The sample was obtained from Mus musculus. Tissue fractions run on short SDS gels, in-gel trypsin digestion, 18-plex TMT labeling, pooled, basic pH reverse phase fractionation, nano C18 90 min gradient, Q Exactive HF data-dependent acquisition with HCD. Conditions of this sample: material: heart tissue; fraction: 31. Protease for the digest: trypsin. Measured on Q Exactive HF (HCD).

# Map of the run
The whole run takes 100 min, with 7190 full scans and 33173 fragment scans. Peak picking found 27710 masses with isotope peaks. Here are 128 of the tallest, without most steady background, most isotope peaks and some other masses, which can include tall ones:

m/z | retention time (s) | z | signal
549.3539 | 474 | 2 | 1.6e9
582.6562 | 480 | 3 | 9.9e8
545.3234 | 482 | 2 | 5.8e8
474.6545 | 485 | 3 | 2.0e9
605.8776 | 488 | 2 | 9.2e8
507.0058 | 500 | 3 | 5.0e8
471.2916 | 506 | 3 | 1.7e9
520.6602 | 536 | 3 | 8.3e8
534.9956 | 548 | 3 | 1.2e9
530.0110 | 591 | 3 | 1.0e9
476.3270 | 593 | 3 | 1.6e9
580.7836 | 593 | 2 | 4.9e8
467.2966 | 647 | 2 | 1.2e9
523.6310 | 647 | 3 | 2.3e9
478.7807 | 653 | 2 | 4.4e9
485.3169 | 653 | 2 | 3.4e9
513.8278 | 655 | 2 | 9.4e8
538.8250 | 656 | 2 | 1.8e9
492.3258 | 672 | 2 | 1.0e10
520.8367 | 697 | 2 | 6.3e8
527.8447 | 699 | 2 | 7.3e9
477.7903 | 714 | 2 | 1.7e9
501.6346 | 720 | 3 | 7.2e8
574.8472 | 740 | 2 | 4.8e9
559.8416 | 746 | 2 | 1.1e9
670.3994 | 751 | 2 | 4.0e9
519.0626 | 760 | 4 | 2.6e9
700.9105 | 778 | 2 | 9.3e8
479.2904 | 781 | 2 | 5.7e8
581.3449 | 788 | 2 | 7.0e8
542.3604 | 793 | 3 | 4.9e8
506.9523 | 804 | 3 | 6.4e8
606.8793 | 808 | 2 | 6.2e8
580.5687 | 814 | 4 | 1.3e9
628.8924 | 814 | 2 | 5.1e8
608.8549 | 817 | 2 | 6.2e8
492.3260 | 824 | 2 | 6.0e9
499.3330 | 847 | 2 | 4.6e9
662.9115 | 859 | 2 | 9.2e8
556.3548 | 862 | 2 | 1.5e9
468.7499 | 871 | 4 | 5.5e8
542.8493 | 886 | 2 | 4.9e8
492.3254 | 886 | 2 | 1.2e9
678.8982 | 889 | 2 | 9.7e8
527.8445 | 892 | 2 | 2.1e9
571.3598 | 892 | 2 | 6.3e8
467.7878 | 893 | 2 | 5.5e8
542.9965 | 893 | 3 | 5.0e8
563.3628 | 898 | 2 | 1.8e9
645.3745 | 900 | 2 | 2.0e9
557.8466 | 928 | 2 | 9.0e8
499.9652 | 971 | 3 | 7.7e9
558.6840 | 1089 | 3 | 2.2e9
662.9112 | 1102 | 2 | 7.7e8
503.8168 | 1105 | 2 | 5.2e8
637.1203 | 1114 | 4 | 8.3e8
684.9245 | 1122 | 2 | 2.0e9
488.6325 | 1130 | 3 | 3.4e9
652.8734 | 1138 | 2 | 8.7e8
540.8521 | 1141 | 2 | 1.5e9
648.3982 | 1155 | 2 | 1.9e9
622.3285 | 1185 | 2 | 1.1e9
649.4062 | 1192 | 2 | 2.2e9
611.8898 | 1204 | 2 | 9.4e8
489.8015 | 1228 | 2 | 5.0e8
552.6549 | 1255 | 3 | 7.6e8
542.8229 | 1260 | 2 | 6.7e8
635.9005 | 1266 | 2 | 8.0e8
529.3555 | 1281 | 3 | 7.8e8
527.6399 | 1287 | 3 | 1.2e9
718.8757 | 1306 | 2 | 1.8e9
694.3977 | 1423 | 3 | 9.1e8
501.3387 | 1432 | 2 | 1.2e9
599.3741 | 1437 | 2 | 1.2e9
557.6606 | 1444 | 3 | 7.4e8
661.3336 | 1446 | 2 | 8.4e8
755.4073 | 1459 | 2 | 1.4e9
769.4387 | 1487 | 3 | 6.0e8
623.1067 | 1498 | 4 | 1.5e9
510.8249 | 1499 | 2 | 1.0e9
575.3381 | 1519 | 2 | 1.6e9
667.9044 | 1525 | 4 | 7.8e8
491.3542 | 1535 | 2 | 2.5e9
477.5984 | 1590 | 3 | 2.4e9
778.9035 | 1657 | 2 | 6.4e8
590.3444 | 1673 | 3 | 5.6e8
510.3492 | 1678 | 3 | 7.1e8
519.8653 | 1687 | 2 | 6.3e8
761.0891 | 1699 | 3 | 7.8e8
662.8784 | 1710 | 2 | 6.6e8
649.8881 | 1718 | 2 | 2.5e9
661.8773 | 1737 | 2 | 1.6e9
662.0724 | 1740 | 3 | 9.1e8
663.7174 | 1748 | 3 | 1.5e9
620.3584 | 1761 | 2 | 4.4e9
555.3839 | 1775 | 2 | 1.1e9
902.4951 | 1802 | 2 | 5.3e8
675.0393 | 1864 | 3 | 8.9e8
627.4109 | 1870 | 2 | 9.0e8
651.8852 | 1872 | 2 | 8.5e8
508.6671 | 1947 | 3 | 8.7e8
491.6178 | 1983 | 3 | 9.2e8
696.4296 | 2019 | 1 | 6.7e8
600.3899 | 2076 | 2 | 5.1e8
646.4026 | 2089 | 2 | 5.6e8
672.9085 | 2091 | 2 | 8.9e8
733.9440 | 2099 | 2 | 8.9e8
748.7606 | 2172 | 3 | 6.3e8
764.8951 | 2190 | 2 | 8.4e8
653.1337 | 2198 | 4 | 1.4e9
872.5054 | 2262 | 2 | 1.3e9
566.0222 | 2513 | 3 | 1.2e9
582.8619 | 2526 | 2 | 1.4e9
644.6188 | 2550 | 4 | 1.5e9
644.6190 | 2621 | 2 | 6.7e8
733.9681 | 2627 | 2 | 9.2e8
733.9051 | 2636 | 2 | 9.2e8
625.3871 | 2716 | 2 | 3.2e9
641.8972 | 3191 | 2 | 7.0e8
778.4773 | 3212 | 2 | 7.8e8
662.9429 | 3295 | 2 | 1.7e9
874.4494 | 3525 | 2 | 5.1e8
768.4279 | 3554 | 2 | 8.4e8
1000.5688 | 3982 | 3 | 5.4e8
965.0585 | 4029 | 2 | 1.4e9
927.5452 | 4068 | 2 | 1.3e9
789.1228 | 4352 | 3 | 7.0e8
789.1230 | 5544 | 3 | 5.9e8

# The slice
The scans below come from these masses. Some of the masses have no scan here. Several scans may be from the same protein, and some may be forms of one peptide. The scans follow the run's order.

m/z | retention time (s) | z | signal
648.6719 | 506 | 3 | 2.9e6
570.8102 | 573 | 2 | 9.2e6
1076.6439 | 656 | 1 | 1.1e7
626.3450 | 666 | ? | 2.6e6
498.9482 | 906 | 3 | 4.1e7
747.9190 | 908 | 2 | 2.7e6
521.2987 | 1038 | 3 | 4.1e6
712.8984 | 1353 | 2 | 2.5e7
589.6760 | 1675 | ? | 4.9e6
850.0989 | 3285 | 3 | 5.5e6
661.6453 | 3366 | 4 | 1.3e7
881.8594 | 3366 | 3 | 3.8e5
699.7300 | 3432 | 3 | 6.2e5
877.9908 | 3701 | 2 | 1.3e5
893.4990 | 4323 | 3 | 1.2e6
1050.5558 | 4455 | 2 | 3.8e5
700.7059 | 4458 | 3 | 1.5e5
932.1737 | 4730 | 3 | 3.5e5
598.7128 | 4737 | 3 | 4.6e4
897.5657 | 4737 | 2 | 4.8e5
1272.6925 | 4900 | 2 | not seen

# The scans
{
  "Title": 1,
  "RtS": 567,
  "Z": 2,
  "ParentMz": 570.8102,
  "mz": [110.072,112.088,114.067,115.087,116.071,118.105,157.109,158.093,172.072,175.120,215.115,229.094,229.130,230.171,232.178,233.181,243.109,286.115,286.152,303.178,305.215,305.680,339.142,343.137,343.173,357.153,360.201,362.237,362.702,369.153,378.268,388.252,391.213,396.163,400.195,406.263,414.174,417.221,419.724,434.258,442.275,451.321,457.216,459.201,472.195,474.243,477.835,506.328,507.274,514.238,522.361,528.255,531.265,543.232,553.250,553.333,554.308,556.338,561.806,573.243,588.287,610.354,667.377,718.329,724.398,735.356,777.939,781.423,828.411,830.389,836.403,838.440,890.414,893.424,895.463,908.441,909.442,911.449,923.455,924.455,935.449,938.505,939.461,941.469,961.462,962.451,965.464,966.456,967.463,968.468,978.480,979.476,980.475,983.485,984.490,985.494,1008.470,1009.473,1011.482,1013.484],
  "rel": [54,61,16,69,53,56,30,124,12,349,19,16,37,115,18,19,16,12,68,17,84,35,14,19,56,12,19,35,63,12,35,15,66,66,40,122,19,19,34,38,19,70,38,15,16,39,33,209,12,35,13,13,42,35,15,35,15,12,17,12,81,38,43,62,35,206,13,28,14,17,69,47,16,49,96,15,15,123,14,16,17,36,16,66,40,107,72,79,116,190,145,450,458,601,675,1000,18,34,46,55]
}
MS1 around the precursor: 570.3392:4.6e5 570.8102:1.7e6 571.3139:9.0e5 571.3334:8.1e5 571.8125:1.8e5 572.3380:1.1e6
Peak annotations: 112.088 imm(R-NH3), 157.109 y1-H2O, 158.093 y1-NH3, 172.072 internal GGG, 175.120 y1, 229.094 internal GGGG, 229.130 y2-NH3, 243.109 internal GGGA, 286.152 y3-NH3, 303.178 y3, 305.215 tag ion, 343.173 y4-NH3, 360.201 y4, 378.268 a1, 400.195 y5-NH3, 406.263 b1, 417.221 y5, 457.216 y6-NH3, 474.243 y6, 514.238 y7-NH3, 531.265 y7, 553.333 b2, 561.806 prec-H2O(2+), 588.287 y8, 610.354 b3, 667.377 b4, 718.329 y9-NH3, 724.398 b5, 735.356 y9, 781.423 b6, 838.440 b7, 895.463 b8
Candidate peptides:
#1 (+304.21)-TFGGGGGGAR 0.99
Protein: Tudor domain-containing protein 3 (Tdrd3, Q91W18)

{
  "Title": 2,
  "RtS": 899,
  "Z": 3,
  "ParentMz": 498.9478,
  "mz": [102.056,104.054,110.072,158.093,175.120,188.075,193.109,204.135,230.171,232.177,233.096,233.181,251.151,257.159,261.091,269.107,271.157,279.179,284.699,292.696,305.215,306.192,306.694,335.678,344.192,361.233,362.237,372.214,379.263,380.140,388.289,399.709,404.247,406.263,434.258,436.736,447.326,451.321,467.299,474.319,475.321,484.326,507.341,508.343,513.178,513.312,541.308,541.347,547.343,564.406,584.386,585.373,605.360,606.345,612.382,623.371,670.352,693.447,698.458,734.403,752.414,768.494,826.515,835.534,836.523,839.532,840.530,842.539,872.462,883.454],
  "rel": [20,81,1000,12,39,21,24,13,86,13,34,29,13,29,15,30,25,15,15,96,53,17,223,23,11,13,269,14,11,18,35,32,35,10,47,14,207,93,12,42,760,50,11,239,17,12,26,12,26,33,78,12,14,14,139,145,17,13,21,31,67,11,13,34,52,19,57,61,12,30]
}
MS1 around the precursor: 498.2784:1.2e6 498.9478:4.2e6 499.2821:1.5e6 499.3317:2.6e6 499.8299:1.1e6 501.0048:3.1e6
Peak annotations: 102.056 imm(E), 104.054 imm(M), 110.072 imm(H), 233.096 internal ME-CO, 251.151 internal LH, 261.091 internal ME, 269.107 internal HM, 305.215 tag ion, 306.694 b3(2+), 362.237 b1, 372.214 b4(2+), 436.736 b5(2+), 447.326 a2, 451.321 y1, 475.321 b2, 508.343 y2, 513.178 internal HMED, 584.386 a3, 605.360 y3-H2O, 606.345 y3-NH3, 612.382 b3, 623.371 y3, 734.403 y4-H2O, 752.414 y4, 872.462 b5, 883.454 y5
Candidate peptides:
#1 (+304.21)-GLHMEDGK(+304.21) 0.99
Protein: Large ribosomal subunit protein uL3-like (Rpl3l, E9PWZ3)

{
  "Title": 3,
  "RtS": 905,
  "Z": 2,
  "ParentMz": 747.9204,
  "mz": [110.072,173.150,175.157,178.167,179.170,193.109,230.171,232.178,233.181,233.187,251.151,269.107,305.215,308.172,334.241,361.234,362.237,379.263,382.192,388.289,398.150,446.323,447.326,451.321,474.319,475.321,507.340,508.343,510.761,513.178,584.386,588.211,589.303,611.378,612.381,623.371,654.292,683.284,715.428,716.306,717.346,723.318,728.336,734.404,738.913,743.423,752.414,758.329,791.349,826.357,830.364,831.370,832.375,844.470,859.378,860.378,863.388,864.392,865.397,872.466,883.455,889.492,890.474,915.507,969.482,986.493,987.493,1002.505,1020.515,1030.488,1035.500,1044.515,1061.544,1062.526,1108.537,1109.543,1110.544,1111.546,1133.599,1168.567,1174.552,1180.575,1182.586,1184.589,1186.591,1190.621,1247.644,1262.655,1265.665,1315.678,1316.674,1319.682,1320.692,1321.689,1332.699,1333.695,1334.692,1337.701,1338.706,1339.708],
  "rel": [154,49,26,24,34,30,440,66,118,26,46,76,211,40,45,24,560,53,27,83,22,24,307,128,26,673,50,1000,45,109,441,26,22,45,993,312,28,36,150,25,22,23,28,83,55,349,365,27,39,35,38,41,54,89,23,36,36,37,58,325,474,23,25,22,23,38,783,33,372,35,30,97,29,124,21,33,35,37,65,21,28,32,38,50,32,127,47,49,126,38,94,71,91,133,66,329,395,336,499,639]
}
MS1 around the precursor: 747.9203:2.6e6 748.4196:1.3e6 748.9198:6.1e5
The same neutral mass as scan 2, at another charge and at about the same time. Recurring here: scan 2's b2, b3, b5, y1, y2, y3, y4 and y5.
Peak annotations: 110.072 imm(H), 251.151 internal LH, 269.107 internal HM, 305.215 tag ion, 334.241 a1, 362.237 b1, 382.192 internal LHM, 398.150 internal HME, 447.326 a2, 451.321 y1, 475.321 b2, 508.343 y2, 510.761 y6(2+), 513.178 internal HMED, 584.386 a3, 612.381 b3, 623.371 y3, 715.428 a4, 734.404 y4-H2O, 738.913 prec-H2O(2+), 743.423 b4, 752.414 y4, 844.470 a5, 872.466 b5, 883.455 y5, 969.482 b6-H2O, 987.493 b6, 1002.505 y6-H2O, 1020.515 y6, 1044.515 b7, 1133.599 y7
Candidate peptides:
#1 (+304.21)-GLHMEDGK(+304.21) 0.99
Protein: Large ribosomal subunit protein uL3-like (Rpl3l, E9PWZ3)

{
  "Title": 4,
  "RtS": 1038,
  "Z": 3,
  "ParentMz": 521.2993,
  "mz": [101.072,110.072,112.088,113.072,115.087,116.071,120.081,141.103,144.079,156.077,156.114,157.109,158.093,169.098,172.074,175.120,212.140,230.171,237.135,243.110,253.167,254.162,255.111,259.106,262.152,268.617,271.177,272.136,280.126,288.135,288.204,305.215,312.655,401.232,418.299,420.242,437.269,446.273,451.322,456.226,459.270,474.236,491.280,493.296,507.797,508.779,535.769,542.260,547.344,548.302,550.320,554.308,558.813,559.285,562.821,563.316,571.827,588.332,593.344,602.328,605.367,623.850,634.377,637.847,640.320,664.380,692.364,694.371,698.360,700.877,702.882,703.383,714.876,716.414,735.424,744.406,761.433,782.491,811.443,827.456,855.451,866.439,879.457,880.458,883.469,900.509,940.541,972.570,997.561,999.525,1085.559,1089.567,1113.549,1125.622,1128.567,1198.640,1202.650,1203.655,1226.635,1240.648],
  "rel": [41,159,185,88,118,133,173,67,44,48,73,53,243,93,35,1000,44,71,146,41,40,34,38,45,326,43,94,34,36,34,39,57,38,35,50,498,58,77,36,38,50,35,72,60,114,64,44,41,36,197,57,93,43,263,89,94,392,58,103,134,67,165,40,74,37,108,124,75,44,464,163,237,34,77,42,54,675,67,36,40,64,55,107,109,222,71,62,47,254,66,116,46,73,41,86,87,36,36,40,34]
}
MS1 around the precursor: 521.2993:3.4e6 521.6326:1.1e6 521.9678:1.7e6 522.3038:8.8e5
Peak annotations: 101.072 imm(Q), 112.088 imm(R-NH3), 120.081 imm(F), 141.103 internal PA-CO, 157.109 y1-H2O, 158.093 y1-NH3, 169.098 internal PA, 175.120 y1, 254.162 internal PR, 271.177 y2-NH3, 288.204 y2, 305.215 tag ion, 401.232 b4(2+), 420.242 b1, 446.273 y4, 459.270 y8(2+), 474.236 internal PAFSA, 507.797 y9(2+), 548.302 b2, 558.813 b7(2+), 562.821 y10-H2O(2+), 563.316 y10-NH3(2+), 571.827 y10(2+), 593.344 y5, 602.328 b8(2+), 637.847 b9(2+), 664.380 y6, 744.406 y7-NH3, 761.433 y7, 900.509 y8-NH3, 997.561 y9-NH3, 1125.622 y10-NH3, 1203.655 b8
Candidate peptides:
#1 (+304.21)-DQPRPAFSAIR 0.99
Protein: Complement C1q subcomponent subunit A (C1qa, P98086)

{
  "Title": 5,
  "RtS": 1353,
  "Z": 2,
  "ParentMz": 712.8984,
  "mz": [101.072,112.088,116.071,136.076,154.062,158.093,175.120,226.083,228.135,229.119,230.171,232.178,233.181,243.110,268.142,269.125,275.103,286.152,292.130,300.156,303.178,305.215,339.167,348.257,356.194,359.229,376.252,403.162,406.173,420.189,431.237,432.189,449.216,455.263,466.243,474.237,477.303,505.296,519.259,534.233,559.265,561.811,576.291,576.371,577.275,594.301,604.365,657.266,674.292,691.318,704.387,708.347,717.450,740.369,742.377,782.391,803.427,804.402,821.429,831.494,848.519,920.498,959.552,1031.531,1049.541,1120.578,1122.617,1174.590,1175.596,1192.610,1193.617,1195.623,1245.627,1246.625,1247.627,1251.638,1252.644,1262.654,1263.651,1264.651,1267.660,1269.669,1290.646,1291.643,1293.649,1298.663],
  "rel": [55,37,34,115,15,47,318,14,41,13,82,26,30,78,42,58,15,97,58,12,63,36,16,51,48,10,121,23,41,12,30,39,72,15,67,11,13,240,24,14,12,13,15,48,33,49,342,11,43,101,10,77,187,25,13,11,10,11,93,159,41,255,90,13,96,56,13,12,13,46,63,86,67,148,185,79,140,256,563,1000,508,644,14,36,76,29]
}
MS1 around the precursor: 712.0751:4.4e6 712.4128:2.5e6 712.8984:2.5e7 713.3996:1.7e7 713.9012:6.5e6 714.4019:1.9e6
Peak annotations: 101.072 imm(Q), 112.088 imm(R-NH3), 136.076 imm(Y), 158.093 y1-NH3, 175.120 y1, 286.152 y2-NH3, 303.178 y2, 305.215 tag ion, 348.257 a1, 356.194 internal LNQ, 376.252 b1, 406.173 internal NQY, 420.189 internal QYQ, 449.216 y3-NH3, 455.263 internal VLNQ, 466.243 y3, 477.303 a2, 505.296 b2, 519.259 internal LNQY, 534.233 internal NQYQ, 576.291 y4-H2O, 576.371 a3, 577.275 y4-NH3, 594.301 y4, 604.365 b3, 691.318 y5-NH3, 704.387 prec-NH3(2+), 708.347 y5, 717.450 b4, 804.402 y6-NH3, 821.429 y6, 831.494 b5, 920.498 y7, 959.552 b6, 1031.531 y8-H2O, 1049.541 y8, 1122.617 b7
Candidate peptides:
#1 (+304.21)-AEVLNQYQR 0.99
Protein: Spectrin alpha chain, erythrocytic 1 (Spta1, P08032)

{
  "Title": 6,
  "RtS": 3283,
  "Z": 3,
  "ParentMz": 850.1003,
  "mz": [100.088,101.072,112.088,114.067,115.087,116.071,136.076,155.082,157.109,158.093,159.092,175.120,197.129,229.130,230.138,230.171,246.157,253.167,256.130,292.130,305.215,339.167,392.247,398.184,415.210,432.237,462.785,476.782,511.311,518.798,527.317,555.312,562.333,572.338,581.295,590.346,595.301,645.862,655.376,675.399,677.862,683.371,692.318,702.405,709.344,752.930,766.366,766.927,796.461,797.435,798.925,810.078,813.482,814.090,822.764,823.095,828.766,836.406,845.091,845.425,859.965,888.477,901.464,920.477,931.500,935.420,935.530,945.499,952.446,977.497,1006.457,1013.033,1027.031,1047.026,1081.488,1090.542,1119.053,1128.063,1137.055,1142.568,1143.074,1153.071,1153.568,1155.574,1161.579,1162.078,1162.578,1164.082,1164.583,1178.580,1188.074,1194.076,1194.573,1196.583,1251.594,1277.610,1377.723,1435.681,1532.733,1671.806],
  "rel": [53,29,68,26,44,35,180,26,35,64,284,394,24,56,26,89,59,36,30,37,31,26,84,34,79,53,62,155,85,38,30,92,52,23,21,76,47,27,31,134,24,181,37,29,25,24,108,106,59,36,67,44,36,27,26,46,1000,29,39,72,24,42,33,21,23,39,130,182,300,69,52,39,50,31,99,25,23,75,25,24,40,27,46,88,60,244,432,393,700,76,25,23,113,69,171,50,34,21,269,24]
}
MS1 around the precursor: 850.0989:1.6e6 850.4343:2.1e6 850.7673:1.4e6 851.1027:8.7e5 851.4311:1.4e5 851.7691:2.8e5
Peak annotations: 101.072 imm(Q), 112.088 imm(R-NH3), 136.076 imm(Y), 157.109 y1-H2O, 158.093 y1-NH3, 159.092 imm(W), 175.120 y1, 229.130 y2-NH3, 246.157 y2, 256.130 internal PGT, 305.215 tag ion, 392.247 b1, 415.210 y3-NH3, 432.237 y3, 476.782 b5(2+), 527.317 a2, 555.312 b2, 595.301 y4, 655.376 a3, 677.862 b9(2+), 683.371 b3, 692.318 y5-NH3, 709.344 y5, 766.366 y6, 796.461 b4, 798.925 b11(2+), 828.766 prec-CH4SO(3+), 920.477 b13(2+), 935.420 y7-NH3, 935.530 b5-NH3, 952.446 y7, 977.497 b14(2+), 1081.488 y8, 1143.074 b16-H2O(2+), 1178.580 b17-H2O(2+), 1194.573 y9, 1277.610 y10-CH4SO, 1435.681 y12-CH4SO, 1532.733 y13-CH4SO
Candidate peptides:
#1 (+304.21)-SYQLRPGTM(+15.99)IEWGNYWAR 0.98
Protein: Protein NipSnap homolog 2 (Nipsnap2, O55126)

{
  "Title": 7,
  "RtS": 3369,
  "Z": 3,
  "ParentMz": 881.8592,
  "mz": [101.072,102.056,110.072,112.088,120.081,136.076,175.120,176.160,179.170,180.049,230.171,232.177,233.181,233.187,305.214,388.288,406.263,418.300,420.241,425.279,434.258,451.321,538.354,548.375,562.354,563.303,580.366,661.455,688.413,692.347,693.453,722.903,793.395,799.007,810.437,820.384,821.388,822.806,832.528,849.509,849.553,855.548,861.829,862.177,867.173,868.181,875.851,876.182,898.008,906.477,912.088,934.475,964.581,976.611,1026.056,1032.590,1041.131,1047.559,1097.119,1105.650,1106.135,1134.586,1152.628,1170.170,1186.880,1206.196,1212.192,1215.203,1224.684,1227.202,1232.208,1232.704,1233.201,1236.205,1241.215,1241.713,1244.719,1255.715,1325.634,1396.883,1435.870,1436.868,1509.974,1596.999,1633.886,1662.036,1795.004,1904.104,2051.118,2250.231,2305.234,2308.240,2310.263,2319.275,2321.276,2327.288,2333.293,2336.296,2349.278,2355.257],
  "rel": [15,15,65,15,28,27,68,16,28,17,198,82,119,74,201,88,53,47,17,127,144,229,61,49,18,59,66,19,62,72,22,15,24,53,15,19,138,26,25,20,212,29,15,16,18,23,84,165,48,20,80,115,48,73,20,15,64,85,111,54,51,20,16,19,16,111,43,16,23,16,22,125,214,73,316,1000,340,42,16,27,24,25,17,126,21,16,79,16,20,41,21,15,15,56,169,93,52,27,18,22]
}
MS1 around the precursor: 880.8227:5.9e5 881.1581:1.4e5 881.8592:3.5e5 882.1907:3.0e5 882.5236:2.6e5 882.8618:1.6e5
Peak annotations: 102.056 imm(E), 112.088 imm(R-NH3), 305.214 tag ion, 406.263 a1, 425.279 y4(2+), 434.258 b1, 451.321 y1, 562.354 y2-H2O, 563.303 b2, 580.366 y2, 692.347 b3, 693.453 y3, 793.395 a4, 799.007 y8(2+), 821.388 b4, 832.528 y4-NH3, 849.553 y4, 855.548 y9(2+), 875.851 prec-H2O(3+), 876.182 prec-NH3(3+), 898.008 b10(2+), 906.477 a5, 912.088 y10(2+), 934.475 b5, 964.581 y5, 976.611 y11(2+), 1032.590 b12(2+), 1041.131 y12(2+), 1047.559 b6, 1097.119 b13(2+), 1105.650 y13(2+), 1134.586 b7, 1396.883 y6, 1509.974 y7, 1596.999 y8, 1795.004 b10
Candidate peptides:
#1 (+304.21)-EEEELISLK(+304.21)DRIEK(+304.21) 0.99
Protein: Troponin T, cardiac muscle (Tnnt2, P50752)

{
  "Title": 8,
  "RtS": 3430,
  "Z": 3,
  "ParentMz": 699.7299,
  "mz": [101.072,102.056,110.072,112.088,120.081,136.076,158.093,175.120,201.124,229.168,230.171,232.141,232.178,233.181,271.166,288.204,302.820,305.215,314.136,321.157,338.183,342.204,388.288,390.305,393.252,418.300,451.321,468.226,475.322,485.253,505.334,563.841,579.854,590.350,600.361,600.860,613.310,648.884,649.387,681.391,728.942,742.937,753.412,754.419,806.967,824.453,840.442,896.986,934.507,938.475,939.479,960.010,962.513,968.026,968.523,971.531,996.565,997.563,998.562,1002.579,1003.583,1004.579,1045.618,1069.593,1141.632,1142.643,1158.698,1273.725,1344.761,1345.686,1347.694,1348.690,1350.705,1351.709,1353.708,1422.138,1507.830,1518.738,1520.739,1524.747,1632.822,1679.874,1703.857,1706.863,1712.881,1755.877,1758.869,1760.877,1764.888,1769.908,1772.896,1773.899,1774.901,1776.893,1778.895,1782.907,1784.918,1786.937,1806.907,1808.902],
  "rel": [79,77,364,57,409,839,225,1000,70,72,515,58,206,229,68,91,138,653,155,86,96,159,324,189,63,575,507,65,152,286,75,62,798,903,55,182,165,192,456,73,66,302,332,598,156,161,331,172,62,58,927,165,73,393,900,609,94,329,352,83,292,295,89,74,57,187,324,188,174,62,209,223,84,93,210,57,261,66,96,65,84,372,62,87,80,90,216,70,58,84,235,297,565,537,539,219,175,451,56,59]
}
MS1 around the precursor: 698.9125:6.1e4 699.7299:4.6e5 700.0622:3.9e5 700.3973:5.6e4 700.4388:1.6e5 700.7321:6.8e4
Peak annotations: 101.072 imm(Q), 112.088 imm(R-NH3), 120.081 imm(F), 136.076 imm(Y), 158.093 y1-NH3, 175.120 y1, 305.215 tag ion, 321.157 y2-NH3, 338.183 y2, 390.305 a1, 418.300 b1, 468.226 y3-NH3, 475.322 b2, 485.253 y3, 579.854 y6(2+), 590.350 b3, 613.310 y4, 742.937 b8(2+), 753.412 b4, 754.419 y9(2+), 806.967 b9(2+), 824.453 b5, 840.442 y11(2+), 939.479 b6, 1045.618 y5, 1158.698 y6, 1273.725 y7, 1344.761 y8, 1507.830 y9, 1679.874 y11
Candidate peptides:
#1 (+304.21)-LGDYADLK(+304.21)QFYR 0.99
Protein: Spectrin alpha chain, erythrocytic 1 (Spta1, P08032)

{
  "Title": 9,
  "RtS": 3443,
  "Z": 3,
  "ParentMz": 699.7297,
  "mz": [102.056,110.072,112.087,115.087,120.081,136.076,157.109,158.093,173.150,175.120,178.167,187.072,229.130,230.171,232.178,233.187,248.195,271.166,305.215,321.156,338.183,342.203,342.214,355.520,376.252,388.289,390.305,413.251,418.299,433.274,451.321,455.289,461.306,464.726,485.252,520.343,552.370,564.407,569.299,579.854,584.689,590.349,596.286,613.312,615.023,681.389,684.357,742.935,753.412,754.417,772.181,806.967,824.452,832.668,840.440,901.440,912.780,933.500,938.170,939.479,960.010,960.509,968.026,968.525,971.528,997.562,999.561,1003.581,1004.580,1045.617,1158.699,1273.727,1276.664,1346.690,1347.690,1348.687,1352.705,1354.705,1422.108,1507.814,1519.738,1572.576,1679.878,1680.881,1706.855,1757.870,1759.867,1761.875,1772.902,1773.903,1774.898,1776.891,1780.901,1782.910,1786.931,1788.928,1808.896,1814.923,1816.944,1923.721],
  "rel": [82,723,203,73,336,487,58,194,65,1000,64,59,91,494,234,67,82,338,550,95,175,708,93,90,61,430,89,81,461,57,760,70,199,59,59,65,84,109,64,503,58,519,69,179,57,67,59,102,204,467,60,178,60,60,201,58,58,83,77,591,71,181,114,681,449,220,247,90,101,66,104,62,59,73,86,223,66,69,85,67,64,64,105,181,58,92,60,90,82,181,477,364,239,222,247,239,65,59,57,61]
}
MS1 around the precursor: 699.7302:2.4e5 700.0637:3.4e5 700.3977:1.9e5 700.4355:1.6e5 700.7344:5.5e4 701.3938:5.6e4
Same precursor as scan 8 and at about the same time. Shared peaks include that scan's y5, y6, y6(2+), y7, y9, y9(2+), y11 and y11(2+).
Peak annotations: 112.087 imm(R-NH3), 120.081 imm(F), 136.076 imm(Y), 157.109 y1-H2O, 158.093 y1-NH3, 175.120 y1, 305.215 tag ion, 321.156 y2-NH3, 338.183 y2, 390.305 a1, 418.299 b1, 485.252 y3, 579.854 y6(2+), 590.349 b3, 596.286 y4-NH3, 613.312 y4, 742.935 b8(2+), 753.412 b4, 754.417 y9(2+), 806.967 b9(2+), 824.452 b5, 840.440 y11(2+), 939.479 b6, 1045.617 y5, 1158.699 y6, 1273.727 y7, 1507.814 y9, 1679.878 y11, 1680.881 y11 M+1
Candidate peptides:
#1 (+304.21)-LGDYADLK(+304.21)QFYR 0.99
Protein: Spectrin alpha chain, erythrocytic 1 (Spta1, P08032)

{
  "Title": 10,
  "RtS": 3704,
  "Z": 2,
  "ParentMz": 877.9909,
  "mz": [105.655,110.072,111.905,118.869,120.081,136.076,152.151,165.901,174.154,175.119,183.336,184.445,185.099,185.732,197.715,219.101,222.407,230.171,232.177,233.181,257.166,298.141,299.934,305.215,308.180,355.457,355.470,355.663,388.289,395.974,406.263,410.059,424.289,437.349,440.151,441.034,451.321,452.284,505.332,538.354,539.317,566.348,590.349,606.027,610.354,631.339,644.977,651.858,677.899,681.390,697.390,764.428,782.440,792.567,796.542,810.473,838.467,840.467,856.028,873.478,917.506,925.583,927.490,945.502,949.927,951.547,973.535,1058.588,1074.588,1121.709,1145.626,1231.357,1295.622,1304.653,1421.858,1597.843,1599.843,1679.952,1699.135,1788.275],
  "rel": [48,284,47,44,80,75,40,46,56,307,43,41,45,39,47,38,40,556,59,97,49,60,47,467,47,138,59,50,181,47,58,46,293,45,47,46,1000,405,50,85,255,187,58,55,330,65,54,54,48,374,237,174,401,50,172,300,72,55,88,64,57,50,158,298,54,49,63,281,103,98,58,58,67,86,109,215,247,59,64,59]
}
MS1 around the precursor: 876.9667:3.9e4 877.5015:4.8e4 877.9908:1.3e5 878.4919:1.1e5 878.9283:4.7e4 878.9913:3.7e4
Peak annotations: 120.081 imm(F), 136.076 imm(Y), 305.215 tag ion, 424.289 a1, 451.321 y1, 452.284 b1, 539.317 b2, 566.348 y2, 610.354 b3, 681.390 b4, 697.390 y3, 764.428 b5-H2O, 782.440 b5, 810.473 y4, 917.506 a6, 927.490 b6-H2O, 945.502 b6, 973.535 y5, 1058.588 b7, 1074.588 y6, 1145.626 y7, 1304.653 b9
Candidate peptides:
#1 (+304.21)-FSAATYLMDK(+304.21) 0.99
Protein: Rab3 GTPase-activating protein non-catalytic subunit (Rab3gap2, Q8BMG7)

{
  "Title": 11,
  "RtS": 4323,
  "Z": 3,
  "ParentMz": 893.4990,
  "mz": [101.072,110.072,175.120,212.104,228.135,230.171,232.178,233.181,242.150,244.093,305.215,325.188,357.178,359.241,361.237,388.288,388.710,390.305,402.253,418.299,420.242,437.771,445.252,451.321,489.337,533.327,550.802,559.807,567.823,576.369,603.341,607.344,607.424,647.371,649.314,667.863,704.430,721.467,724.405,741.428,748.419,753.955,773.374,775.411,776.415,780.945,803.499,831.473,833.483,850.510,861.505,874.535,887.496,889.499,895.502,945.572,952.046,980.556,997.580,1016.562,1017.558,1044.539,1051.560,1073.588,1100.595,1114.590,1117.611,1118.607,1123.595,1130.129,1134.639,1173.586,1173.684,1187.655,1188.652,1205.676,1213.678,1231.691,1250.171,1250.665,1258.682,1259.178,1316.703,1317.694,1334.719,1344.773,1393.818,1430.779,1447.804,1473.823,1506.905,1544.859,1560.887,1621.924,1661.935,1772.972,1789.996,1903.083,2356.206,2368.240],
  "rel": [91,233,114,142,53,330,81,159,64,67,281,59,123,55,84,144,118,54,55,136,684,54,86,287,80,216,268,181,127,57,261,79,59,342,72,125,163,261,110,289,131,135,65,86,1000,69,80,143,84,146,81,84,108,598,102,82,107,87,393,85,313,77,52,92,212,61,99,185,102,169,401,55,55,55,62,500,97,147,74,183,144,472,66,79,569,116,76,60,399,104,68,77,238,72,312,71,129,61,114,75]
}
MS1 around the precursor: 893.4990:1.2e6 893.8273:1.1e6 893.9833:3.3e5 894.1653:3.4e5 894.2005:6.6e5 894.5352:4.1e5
Peak annotations: 101.072 imm(Q), 110.072 imm(H), 228.135 internal LN, 242.150 internal LQ, 244.093 internal NE, 305.215 tag ion, 357.178 internal LNE, 361.237 y3(2+), 420.242 b1, 451.321 y1, 533.327 b2, 567.823 y6(2+), 603.341 y7(2+), 607.424 y2, 647.371 b3, 667.863 y8(2+), 721.467 y3, 724.405 y9(2+), 748.419 a4, 776.415 b4, 780.945 y10(2+), 831.473 y11(2+), 833.483 y4-NH3, 850.510 y4, 861.505 a5, 887.496 prec-H2O(3+), 889.499 b5, 895.502 y12(2+), 952.046 y13(2+), 980.556 y5-NH3, 997.580 y5, 1016.562 y14(2+), 1017.558 b6, 1073.588 y15(2+), 1100.595 b7-H2O, 1114.590 b16(2+), 1117.611 y6-NH3, 1118.607 b7, 1130.129 y16(2+), 1134.639 y6, 1187.655 y7-H2O, 1188.652 y7-NH3, 1205.676 y7, 1213.678 b8-H2O, 1231.691 b8, 1316.703 y8-H2O, 1317.694 y8-NH3, 1334.719 y8, 1344.773 b9, 1430.779 y9-NH3, 1447.804 y9, 1473.823 b10, 1544.859 b11, 1560.887 y10, 1661.935 y11, 1772.972 y12-NH3, 1789.996 y12, 1903.083 y13
Candidate peptides:
#1 (+304.21)-DLNELQTLIEAHFENRK(+304.21) 0.99
Protein: Troponin T, cardiac muscle (Tnnt2, P50752)
Another precursor seems to contribute: (+304.21)-IASQVAALDLGYK(+304.21)PGVEAIR, 3+, precursor 893.86. Ions: 175.120 y1, 359.241 y3, 489.337 b2, 576.369 b3, 704.430 b4, 741.428 y7, 803.499 b5, 874.535 b6, 945.572 b7, 1173.684 b9, 1393.818 y10, 1506.905 y11, 1621.924 y12

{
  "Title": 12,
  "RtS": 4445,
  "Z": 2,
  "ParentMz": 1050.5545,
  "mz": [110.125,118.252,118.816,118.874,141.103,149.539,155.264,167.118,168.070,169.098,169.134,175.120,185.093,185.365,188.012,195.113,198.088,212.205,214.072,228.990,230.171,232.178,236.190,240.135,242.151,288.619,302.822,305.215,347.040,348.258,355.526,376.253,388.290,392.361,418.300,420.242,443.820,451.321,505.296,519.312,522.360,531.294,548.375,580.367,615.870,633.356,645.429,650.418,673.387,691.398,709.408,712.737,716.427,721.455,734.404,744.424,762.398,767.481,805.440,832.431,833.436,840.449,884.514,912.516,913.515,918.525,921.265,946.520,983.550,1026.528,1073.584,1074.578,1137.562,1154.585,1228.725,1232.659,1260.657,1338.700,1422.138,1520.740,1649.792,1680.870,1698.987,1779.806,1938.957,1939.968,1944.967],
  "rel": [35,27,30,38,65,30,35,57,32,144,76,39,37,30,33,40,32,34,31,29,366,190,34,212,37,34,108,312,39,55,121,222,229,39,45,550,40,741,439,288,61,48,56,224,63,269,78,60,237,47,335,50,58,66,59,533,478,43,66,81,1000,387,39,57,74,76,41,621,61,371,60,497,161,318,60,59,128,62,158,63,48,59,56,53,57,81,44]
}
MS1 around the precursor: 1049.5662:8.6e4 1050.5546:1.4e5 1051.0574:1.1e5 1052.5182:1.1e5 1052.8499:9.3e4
Peak annotations: 242.151 internal IQ, 305.215 tag ion, 420.242 b1, 451.321 y1, 519.312 b2, 580.367 y2, 633.356 b3, 691.398 y3-H2O, 709.408 y3, 734.404 a4, 762.398 b4, 805.440 a5, 832.431 y11-NH3(2+), 833.436 b5, 840.449 y4, 918.525 a6, 946.520 b6, 1026.528 y5, 1074.578 b7, 1137.562 y6-NH3, 1154.585 y6, 1232.659 a8, 1260.657 b8, 1338.700 y8, 1520.740 b10, 1649.792 b11, 1680.870 y11
Candidate peptides:
#1 (+304.21)-DVNEAIQWMEEK(+304.21) 0.99
Protein: Spectrin alpha chain, erythrocytic 1 (Spta1, P08032)

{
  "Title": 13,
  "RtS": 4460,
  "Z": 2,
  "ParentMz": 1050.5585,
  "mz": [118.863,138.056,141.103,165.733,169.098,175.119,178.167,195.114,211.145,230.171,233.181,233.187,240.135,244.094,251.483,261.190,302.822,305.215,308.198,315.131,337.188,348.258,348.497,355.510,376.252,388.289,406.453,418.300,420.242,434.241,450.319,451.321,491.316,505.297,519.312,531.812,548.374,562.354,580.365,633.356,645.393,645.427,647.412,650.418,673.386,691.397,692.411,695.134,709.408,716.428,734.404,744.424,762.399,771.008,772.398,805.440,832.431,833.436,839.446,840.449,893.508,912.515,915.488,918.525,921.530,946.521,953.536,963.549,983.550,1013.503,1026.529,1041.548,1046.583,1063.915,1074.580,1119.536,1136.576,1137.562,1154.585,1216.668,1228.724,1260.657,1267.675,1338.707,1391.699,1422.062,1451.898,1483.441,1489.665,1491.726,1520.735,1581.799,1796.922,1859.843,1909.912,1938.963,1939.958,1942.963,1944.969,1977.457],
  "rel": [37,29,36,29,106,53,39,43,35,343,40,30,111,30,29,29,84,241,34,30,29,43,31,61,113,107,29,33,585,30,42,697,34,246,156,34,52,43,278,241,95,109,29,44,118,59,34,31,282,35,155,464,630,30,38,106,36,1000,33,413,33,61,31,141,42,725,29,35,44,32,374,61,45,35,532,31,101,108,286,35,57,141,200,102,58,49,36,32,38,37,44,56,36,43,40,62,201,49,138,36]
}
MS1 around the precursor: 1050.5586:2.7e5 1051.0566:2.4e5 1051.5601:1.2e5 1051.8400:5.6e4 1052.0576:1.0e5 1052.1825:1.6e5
Same precursor as scan 12 and at about the same time. The peaks in common include that scan's b10, y1, y2, y3, y4, y5, y6 and y8.
Peak annotations: 244.094 internal NE, 305.215 tag ion, 315.131 internal NEA, 420.242 b1, 451.321 y1, 491.316 a2, 519.312 b2, 562.354 y2-H2O, 580.365 y2, 633.356 b3, 691.397 y3-H2O, 709.408 y3, 734.404 a4, 762.399 b4, 805.440 a5, 832.431 y11-NH3(2+), 833.436 b5, 840.449 y4, 918.525 a6, 946.521 b6, 1026.529 y5, 1041.548 prec-H2O(2+), 1046.583 a7, 1074.580 b7, 1136.576 y6-H2O, 1137.562 y6-NH3, 1154.585 y6, 1260.657 b8, 1267.675 y7, 1338.707 y8, 1391.699 b9, 1520.735 b10, 1581.799 y10
Candidate peptides:
#1 (+304.21)-DVNEAIQWMEEK(+304.21) 0.99
Protein: Spectrin alpha chain, erythrocytic 1 (Spta1, P08032)

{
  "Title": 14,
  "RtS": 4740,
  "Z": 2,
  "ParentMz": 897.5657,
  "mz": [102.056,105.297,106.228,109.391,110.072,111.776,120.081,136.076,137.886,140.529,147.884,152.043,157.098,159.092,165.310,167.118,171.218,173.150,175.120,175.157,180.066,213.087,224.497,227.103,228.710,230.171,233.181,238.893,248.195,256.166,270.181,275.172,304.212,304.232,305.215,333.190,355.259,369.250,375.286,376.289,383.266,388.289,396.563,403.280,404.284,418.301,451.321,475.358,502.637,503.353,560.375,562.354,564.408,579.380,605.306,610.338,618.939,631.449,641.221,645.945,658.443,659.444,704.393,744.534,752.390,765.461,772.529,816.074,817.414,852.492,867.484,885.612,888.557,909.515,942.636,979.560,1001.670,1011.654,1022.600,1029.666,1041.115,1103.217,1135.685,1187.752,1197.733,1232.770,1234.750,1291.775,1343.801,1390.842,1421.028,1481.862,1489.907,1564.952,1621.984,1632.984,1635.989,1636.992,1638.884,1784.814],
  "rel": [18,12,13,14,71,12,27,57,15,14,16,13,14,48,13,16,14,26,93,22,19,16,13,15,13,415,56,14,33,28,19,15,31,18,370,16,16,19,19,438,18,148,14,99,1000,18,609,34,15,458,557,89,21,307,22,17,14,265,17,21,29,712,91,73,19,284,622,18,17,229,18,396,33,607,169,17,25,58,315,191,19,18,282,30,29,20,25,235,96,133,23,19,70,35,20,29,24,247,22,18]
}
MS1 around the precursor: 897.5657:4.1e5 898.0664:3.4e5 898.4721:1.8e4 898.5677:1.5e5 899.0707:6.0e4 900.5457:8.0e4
Peak annotations: 157.098 internal VG, 159.092 imm(W), 256.166 internal VGV, 270.181 internal GVL, 305.215 tag ion, 369.250 internal VGVL, 376.289 a1, 383.266 internal GVLL, 404.284 b1, 451.321 y1, 475.358 a2, 503.353 b2, 560.375 b3, 562.354 y2-NH3, 579.380 y2, 631.449 a4, 659.444 b4, 744.534 a5, 765.461 y3, 772.529 b5, 852.492 y4, 885.612 b6, 888.557 prec-H2O(2+), 909.515 y5, 942.636 b7, 1001.670 a8, 1011.654 b8-H2O, 1022.600 y6, 1029.666 b8, 1135.685 y7, 1197.733 b9-H2O, 1234.750 y8, 1291.775 y9, 1343.801 b10, 1390.842 y10
Candidate peptides:
#1 (+304.21)-VVGVLLGSWQK(+304.21) 0.99
Protein: 26S proteasome non-ATPase regulatory subunit 7 (Psmd7, P26516)

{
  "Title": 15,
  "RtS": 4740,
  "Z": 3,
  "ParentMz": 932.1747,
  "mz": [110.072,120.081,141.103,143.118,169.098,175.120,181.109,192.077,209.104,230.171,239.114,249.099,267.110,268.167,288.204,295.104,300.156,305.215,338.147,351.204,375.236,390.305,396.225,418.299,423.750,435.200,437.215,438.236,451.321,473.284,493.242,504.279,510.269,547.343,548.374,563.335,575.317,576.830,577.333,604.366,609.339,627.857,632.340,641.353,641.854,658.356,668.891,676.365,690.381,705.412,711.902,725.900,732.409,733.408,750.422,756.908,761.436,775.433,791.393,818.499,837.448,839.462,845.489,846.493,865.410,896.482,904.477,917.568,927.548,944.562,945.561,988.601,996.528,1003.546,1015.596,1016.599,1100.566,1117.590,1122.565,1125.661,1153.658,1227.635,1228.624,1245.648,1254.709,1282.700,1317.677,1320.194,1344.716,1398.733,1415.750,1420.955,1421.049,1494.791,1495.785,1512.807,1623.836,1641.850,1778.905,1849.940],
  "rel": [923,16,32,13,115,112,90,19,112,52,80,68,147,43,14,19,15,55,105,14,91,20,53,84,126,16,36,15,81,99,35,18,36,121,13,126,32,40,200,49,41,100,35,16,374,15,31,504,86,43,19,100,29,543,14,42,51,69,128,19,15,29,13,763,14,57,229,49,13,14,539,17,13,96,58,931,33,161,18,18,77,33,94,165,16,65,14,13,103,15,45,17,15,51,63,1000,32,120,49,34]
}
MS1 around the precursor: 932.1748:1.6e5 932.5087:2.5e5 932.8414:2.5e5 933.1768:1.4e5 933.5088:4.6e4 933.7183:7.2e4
Peak annotations: 110.072 imm(H), 141.103 internal PA-CO, 169.098 internal PA, 175.120 y1, 181.109 internal AH-CO, 209.104 internal AH, 239.114 internal HE-CO, 249.099 internal HE-H2O, 267.110 internal HE, 268.167 internal PAV, 288.204 y2, 300.156 internal GEL, 305.215 tag ion, 338.147 internal AHE, 375.236 y3, 390.305 a1, 396.225 internal PAVQ, 418.299 b1, 435.200 internal AHEP, 437.215 internal VAHE, 504.279 y4, 510.269 internal PAVQN, 547.343 b2, 575.317 y5, 577.333 b8(2+), 604.366 b3, 609.339 internal PAVQNV, 641.854 b9(2+), 658.356 y6-H2O, 676.365 y6, 690.381 b10(2+), 705.412 a4, 725.900 b11(2+), 733.408 b4, 756.908 y14(2+), 775.433 b12(2+), 791.393 y7, 818.499 a5, 839.462 b13(2+), 846.493 b5, 896.482 b14(2+), 904.477 y8, 917.568 a6, 927.548 b6-H2O, 945.561 b6, 988.601 a7, 1003.546 y9, 1016.599 b7, 1100.566 y10-NH3, 1117.590 y10, 1125.661 a8, 1153.658 b8, 1227.635 y11-H2O, 1228.624 y11-NH3, 1245.648 y11, 1254.709 a9, 1282.700 b9, 1344.716 y12, 1398.733 y13-NH3, 1415.750 y13, 1494.791 y14-H2O, 1495.785 y14-NH3, 1512.807 y14, 1623.836 y15-H2O, 1641.850 y15, 1778.905 y16, 1849.940 y17
Candidate peptides:
#1 (+304.21)-LEGELVAHEPAVQNVLDTAESLR 0.99
Protein: Spectrin alpha chain, erythrocytic 1 (Spta1, P08032)

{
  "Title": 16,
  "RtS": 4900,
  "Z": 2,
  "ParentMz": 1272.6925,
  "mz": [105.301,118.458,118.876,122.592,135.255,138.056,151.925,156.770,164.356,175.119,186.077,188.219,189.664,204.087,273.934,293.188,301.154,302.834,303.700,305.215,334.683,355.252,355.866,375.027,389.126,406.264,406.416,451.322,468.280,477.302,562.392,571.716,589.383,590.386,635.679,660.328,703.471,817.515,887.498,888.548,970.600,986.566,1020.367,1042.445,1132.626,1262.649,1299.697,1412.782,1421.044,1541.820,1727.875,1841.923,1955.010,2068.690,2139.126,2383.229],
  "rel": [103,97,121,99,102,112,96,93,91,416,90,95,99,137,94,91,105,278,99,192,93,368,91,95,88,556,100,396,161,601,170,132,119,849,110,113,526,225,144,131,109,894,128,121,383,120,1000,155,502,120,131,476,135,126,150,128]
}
Peak annotations: 175.119 y1, 305.215 tag ion, 406.264 b1, 477.302 b2, 562.392 a3, 590.386 b3, 703.471 b4, 817.515 b5, 887.498 y9, 888.548 b6, 986.566 y10, 1132.626 b8, 1299.697 y13, 1412.782 y14, 1541.820 y15, 1727.875 y17, 1841.923 y18, 1955.010 y19, 2139.126 y21
Candidate peptides:
#1 (+304.21)-TALINADELPTDVASGEALLAR 0.90
Protein: Spectrin alpha chain, erythrocytic 1 (Spta1, P08032)

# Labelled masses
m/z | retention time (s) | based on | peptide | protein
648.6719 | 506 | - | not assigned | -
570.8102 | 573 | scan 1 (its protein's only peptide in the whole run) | (+304.21)-TFGGGGGGAR | Tdrd3 (rests on one peptide)
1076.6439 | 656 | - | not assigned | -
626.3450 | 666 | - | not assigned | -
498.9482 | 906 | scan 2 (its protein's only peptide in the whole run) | (+304.21)-GLHMEDGK(+304.21) | Rpl3l (rests on one peptide)
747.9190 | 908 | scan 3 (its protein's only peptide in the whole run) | (+304.21)-GLHMEDGK(+304.21) | Rpl3l (rests on one peptide)
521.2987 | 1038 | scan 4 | (+304.21)-DQPRPAFSAIR | C1qa
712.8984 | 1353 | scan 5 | (+304.21)-AEVLNQYQR | Spta1
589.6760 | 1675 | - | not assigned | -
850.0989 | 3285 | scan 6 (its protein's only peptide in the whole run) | (+304.21)-SYQLRPGTM(+15.99)IEWGNYWAR | Nipsnap2 (rests on one peptide)
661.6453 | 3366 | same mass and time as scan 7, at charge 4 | (+304.21)-EEEELISLK(+304.21)DRIEK(+304.21) | Tnnt2
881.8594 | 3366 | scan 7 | (+304.21)-EEEELISLK(+304.21)DRIEK(+304.21) | Tnnt2
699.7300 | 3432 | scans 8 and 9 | (+304.21)-LGDYADLK(+304.21)QFYR | Spta1
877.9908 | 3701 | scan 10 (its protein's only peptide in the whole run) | (+304.21)-FSAATYLMDK(+304.21) | Rab3gap2 (rests on one peptide)
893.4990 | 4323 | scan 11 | (+304.21)-DLNELQTLIEAHFENRK(+304.21) | Tnnt2
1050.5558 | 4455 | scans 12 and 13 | (+304.21)-DVNEAIQWMEEK(+304.21) | Spta1
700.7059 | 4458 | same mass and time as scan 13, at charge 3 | (+304.21)-DVNEAIQWMEEK(+304.21) | Spta1
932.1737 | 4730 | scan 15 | (+304.21)-LEGELVAHEPAVQNVLDTAESLR | Spta1
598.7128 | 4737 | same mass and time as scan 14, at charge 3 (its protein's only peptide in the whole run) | (+304.21)-VVGVLLGSWQK(+304.21) | Psmd7 (rests on one peptide)
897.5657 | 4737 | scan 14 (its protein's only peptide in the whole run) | (+304.21)-VVGVLLGSWQK(+304.21) | Psmd7 (rests on one peptide)
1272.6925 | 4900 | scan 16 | (+304.21)-TALINADELPTDVASGEALLAR | Spta1

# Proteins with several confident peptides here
- Scans 5, 8, 9, 12, 13, 15 and 16: 5 peptides of Spectrin alpha chain, erythrocytic 1 (Spta1, P08032). These scans cover residues 28-36, 270-281, 388-409, 1494-1505 and 1756-1778 of its 2415 residues.
- Scans 7 and 11: 2 peptides of Troponin T, cardiac muscle (Tnnt2, P50752). These scans cover residues 111-127 and 129-142 of its 301 residues.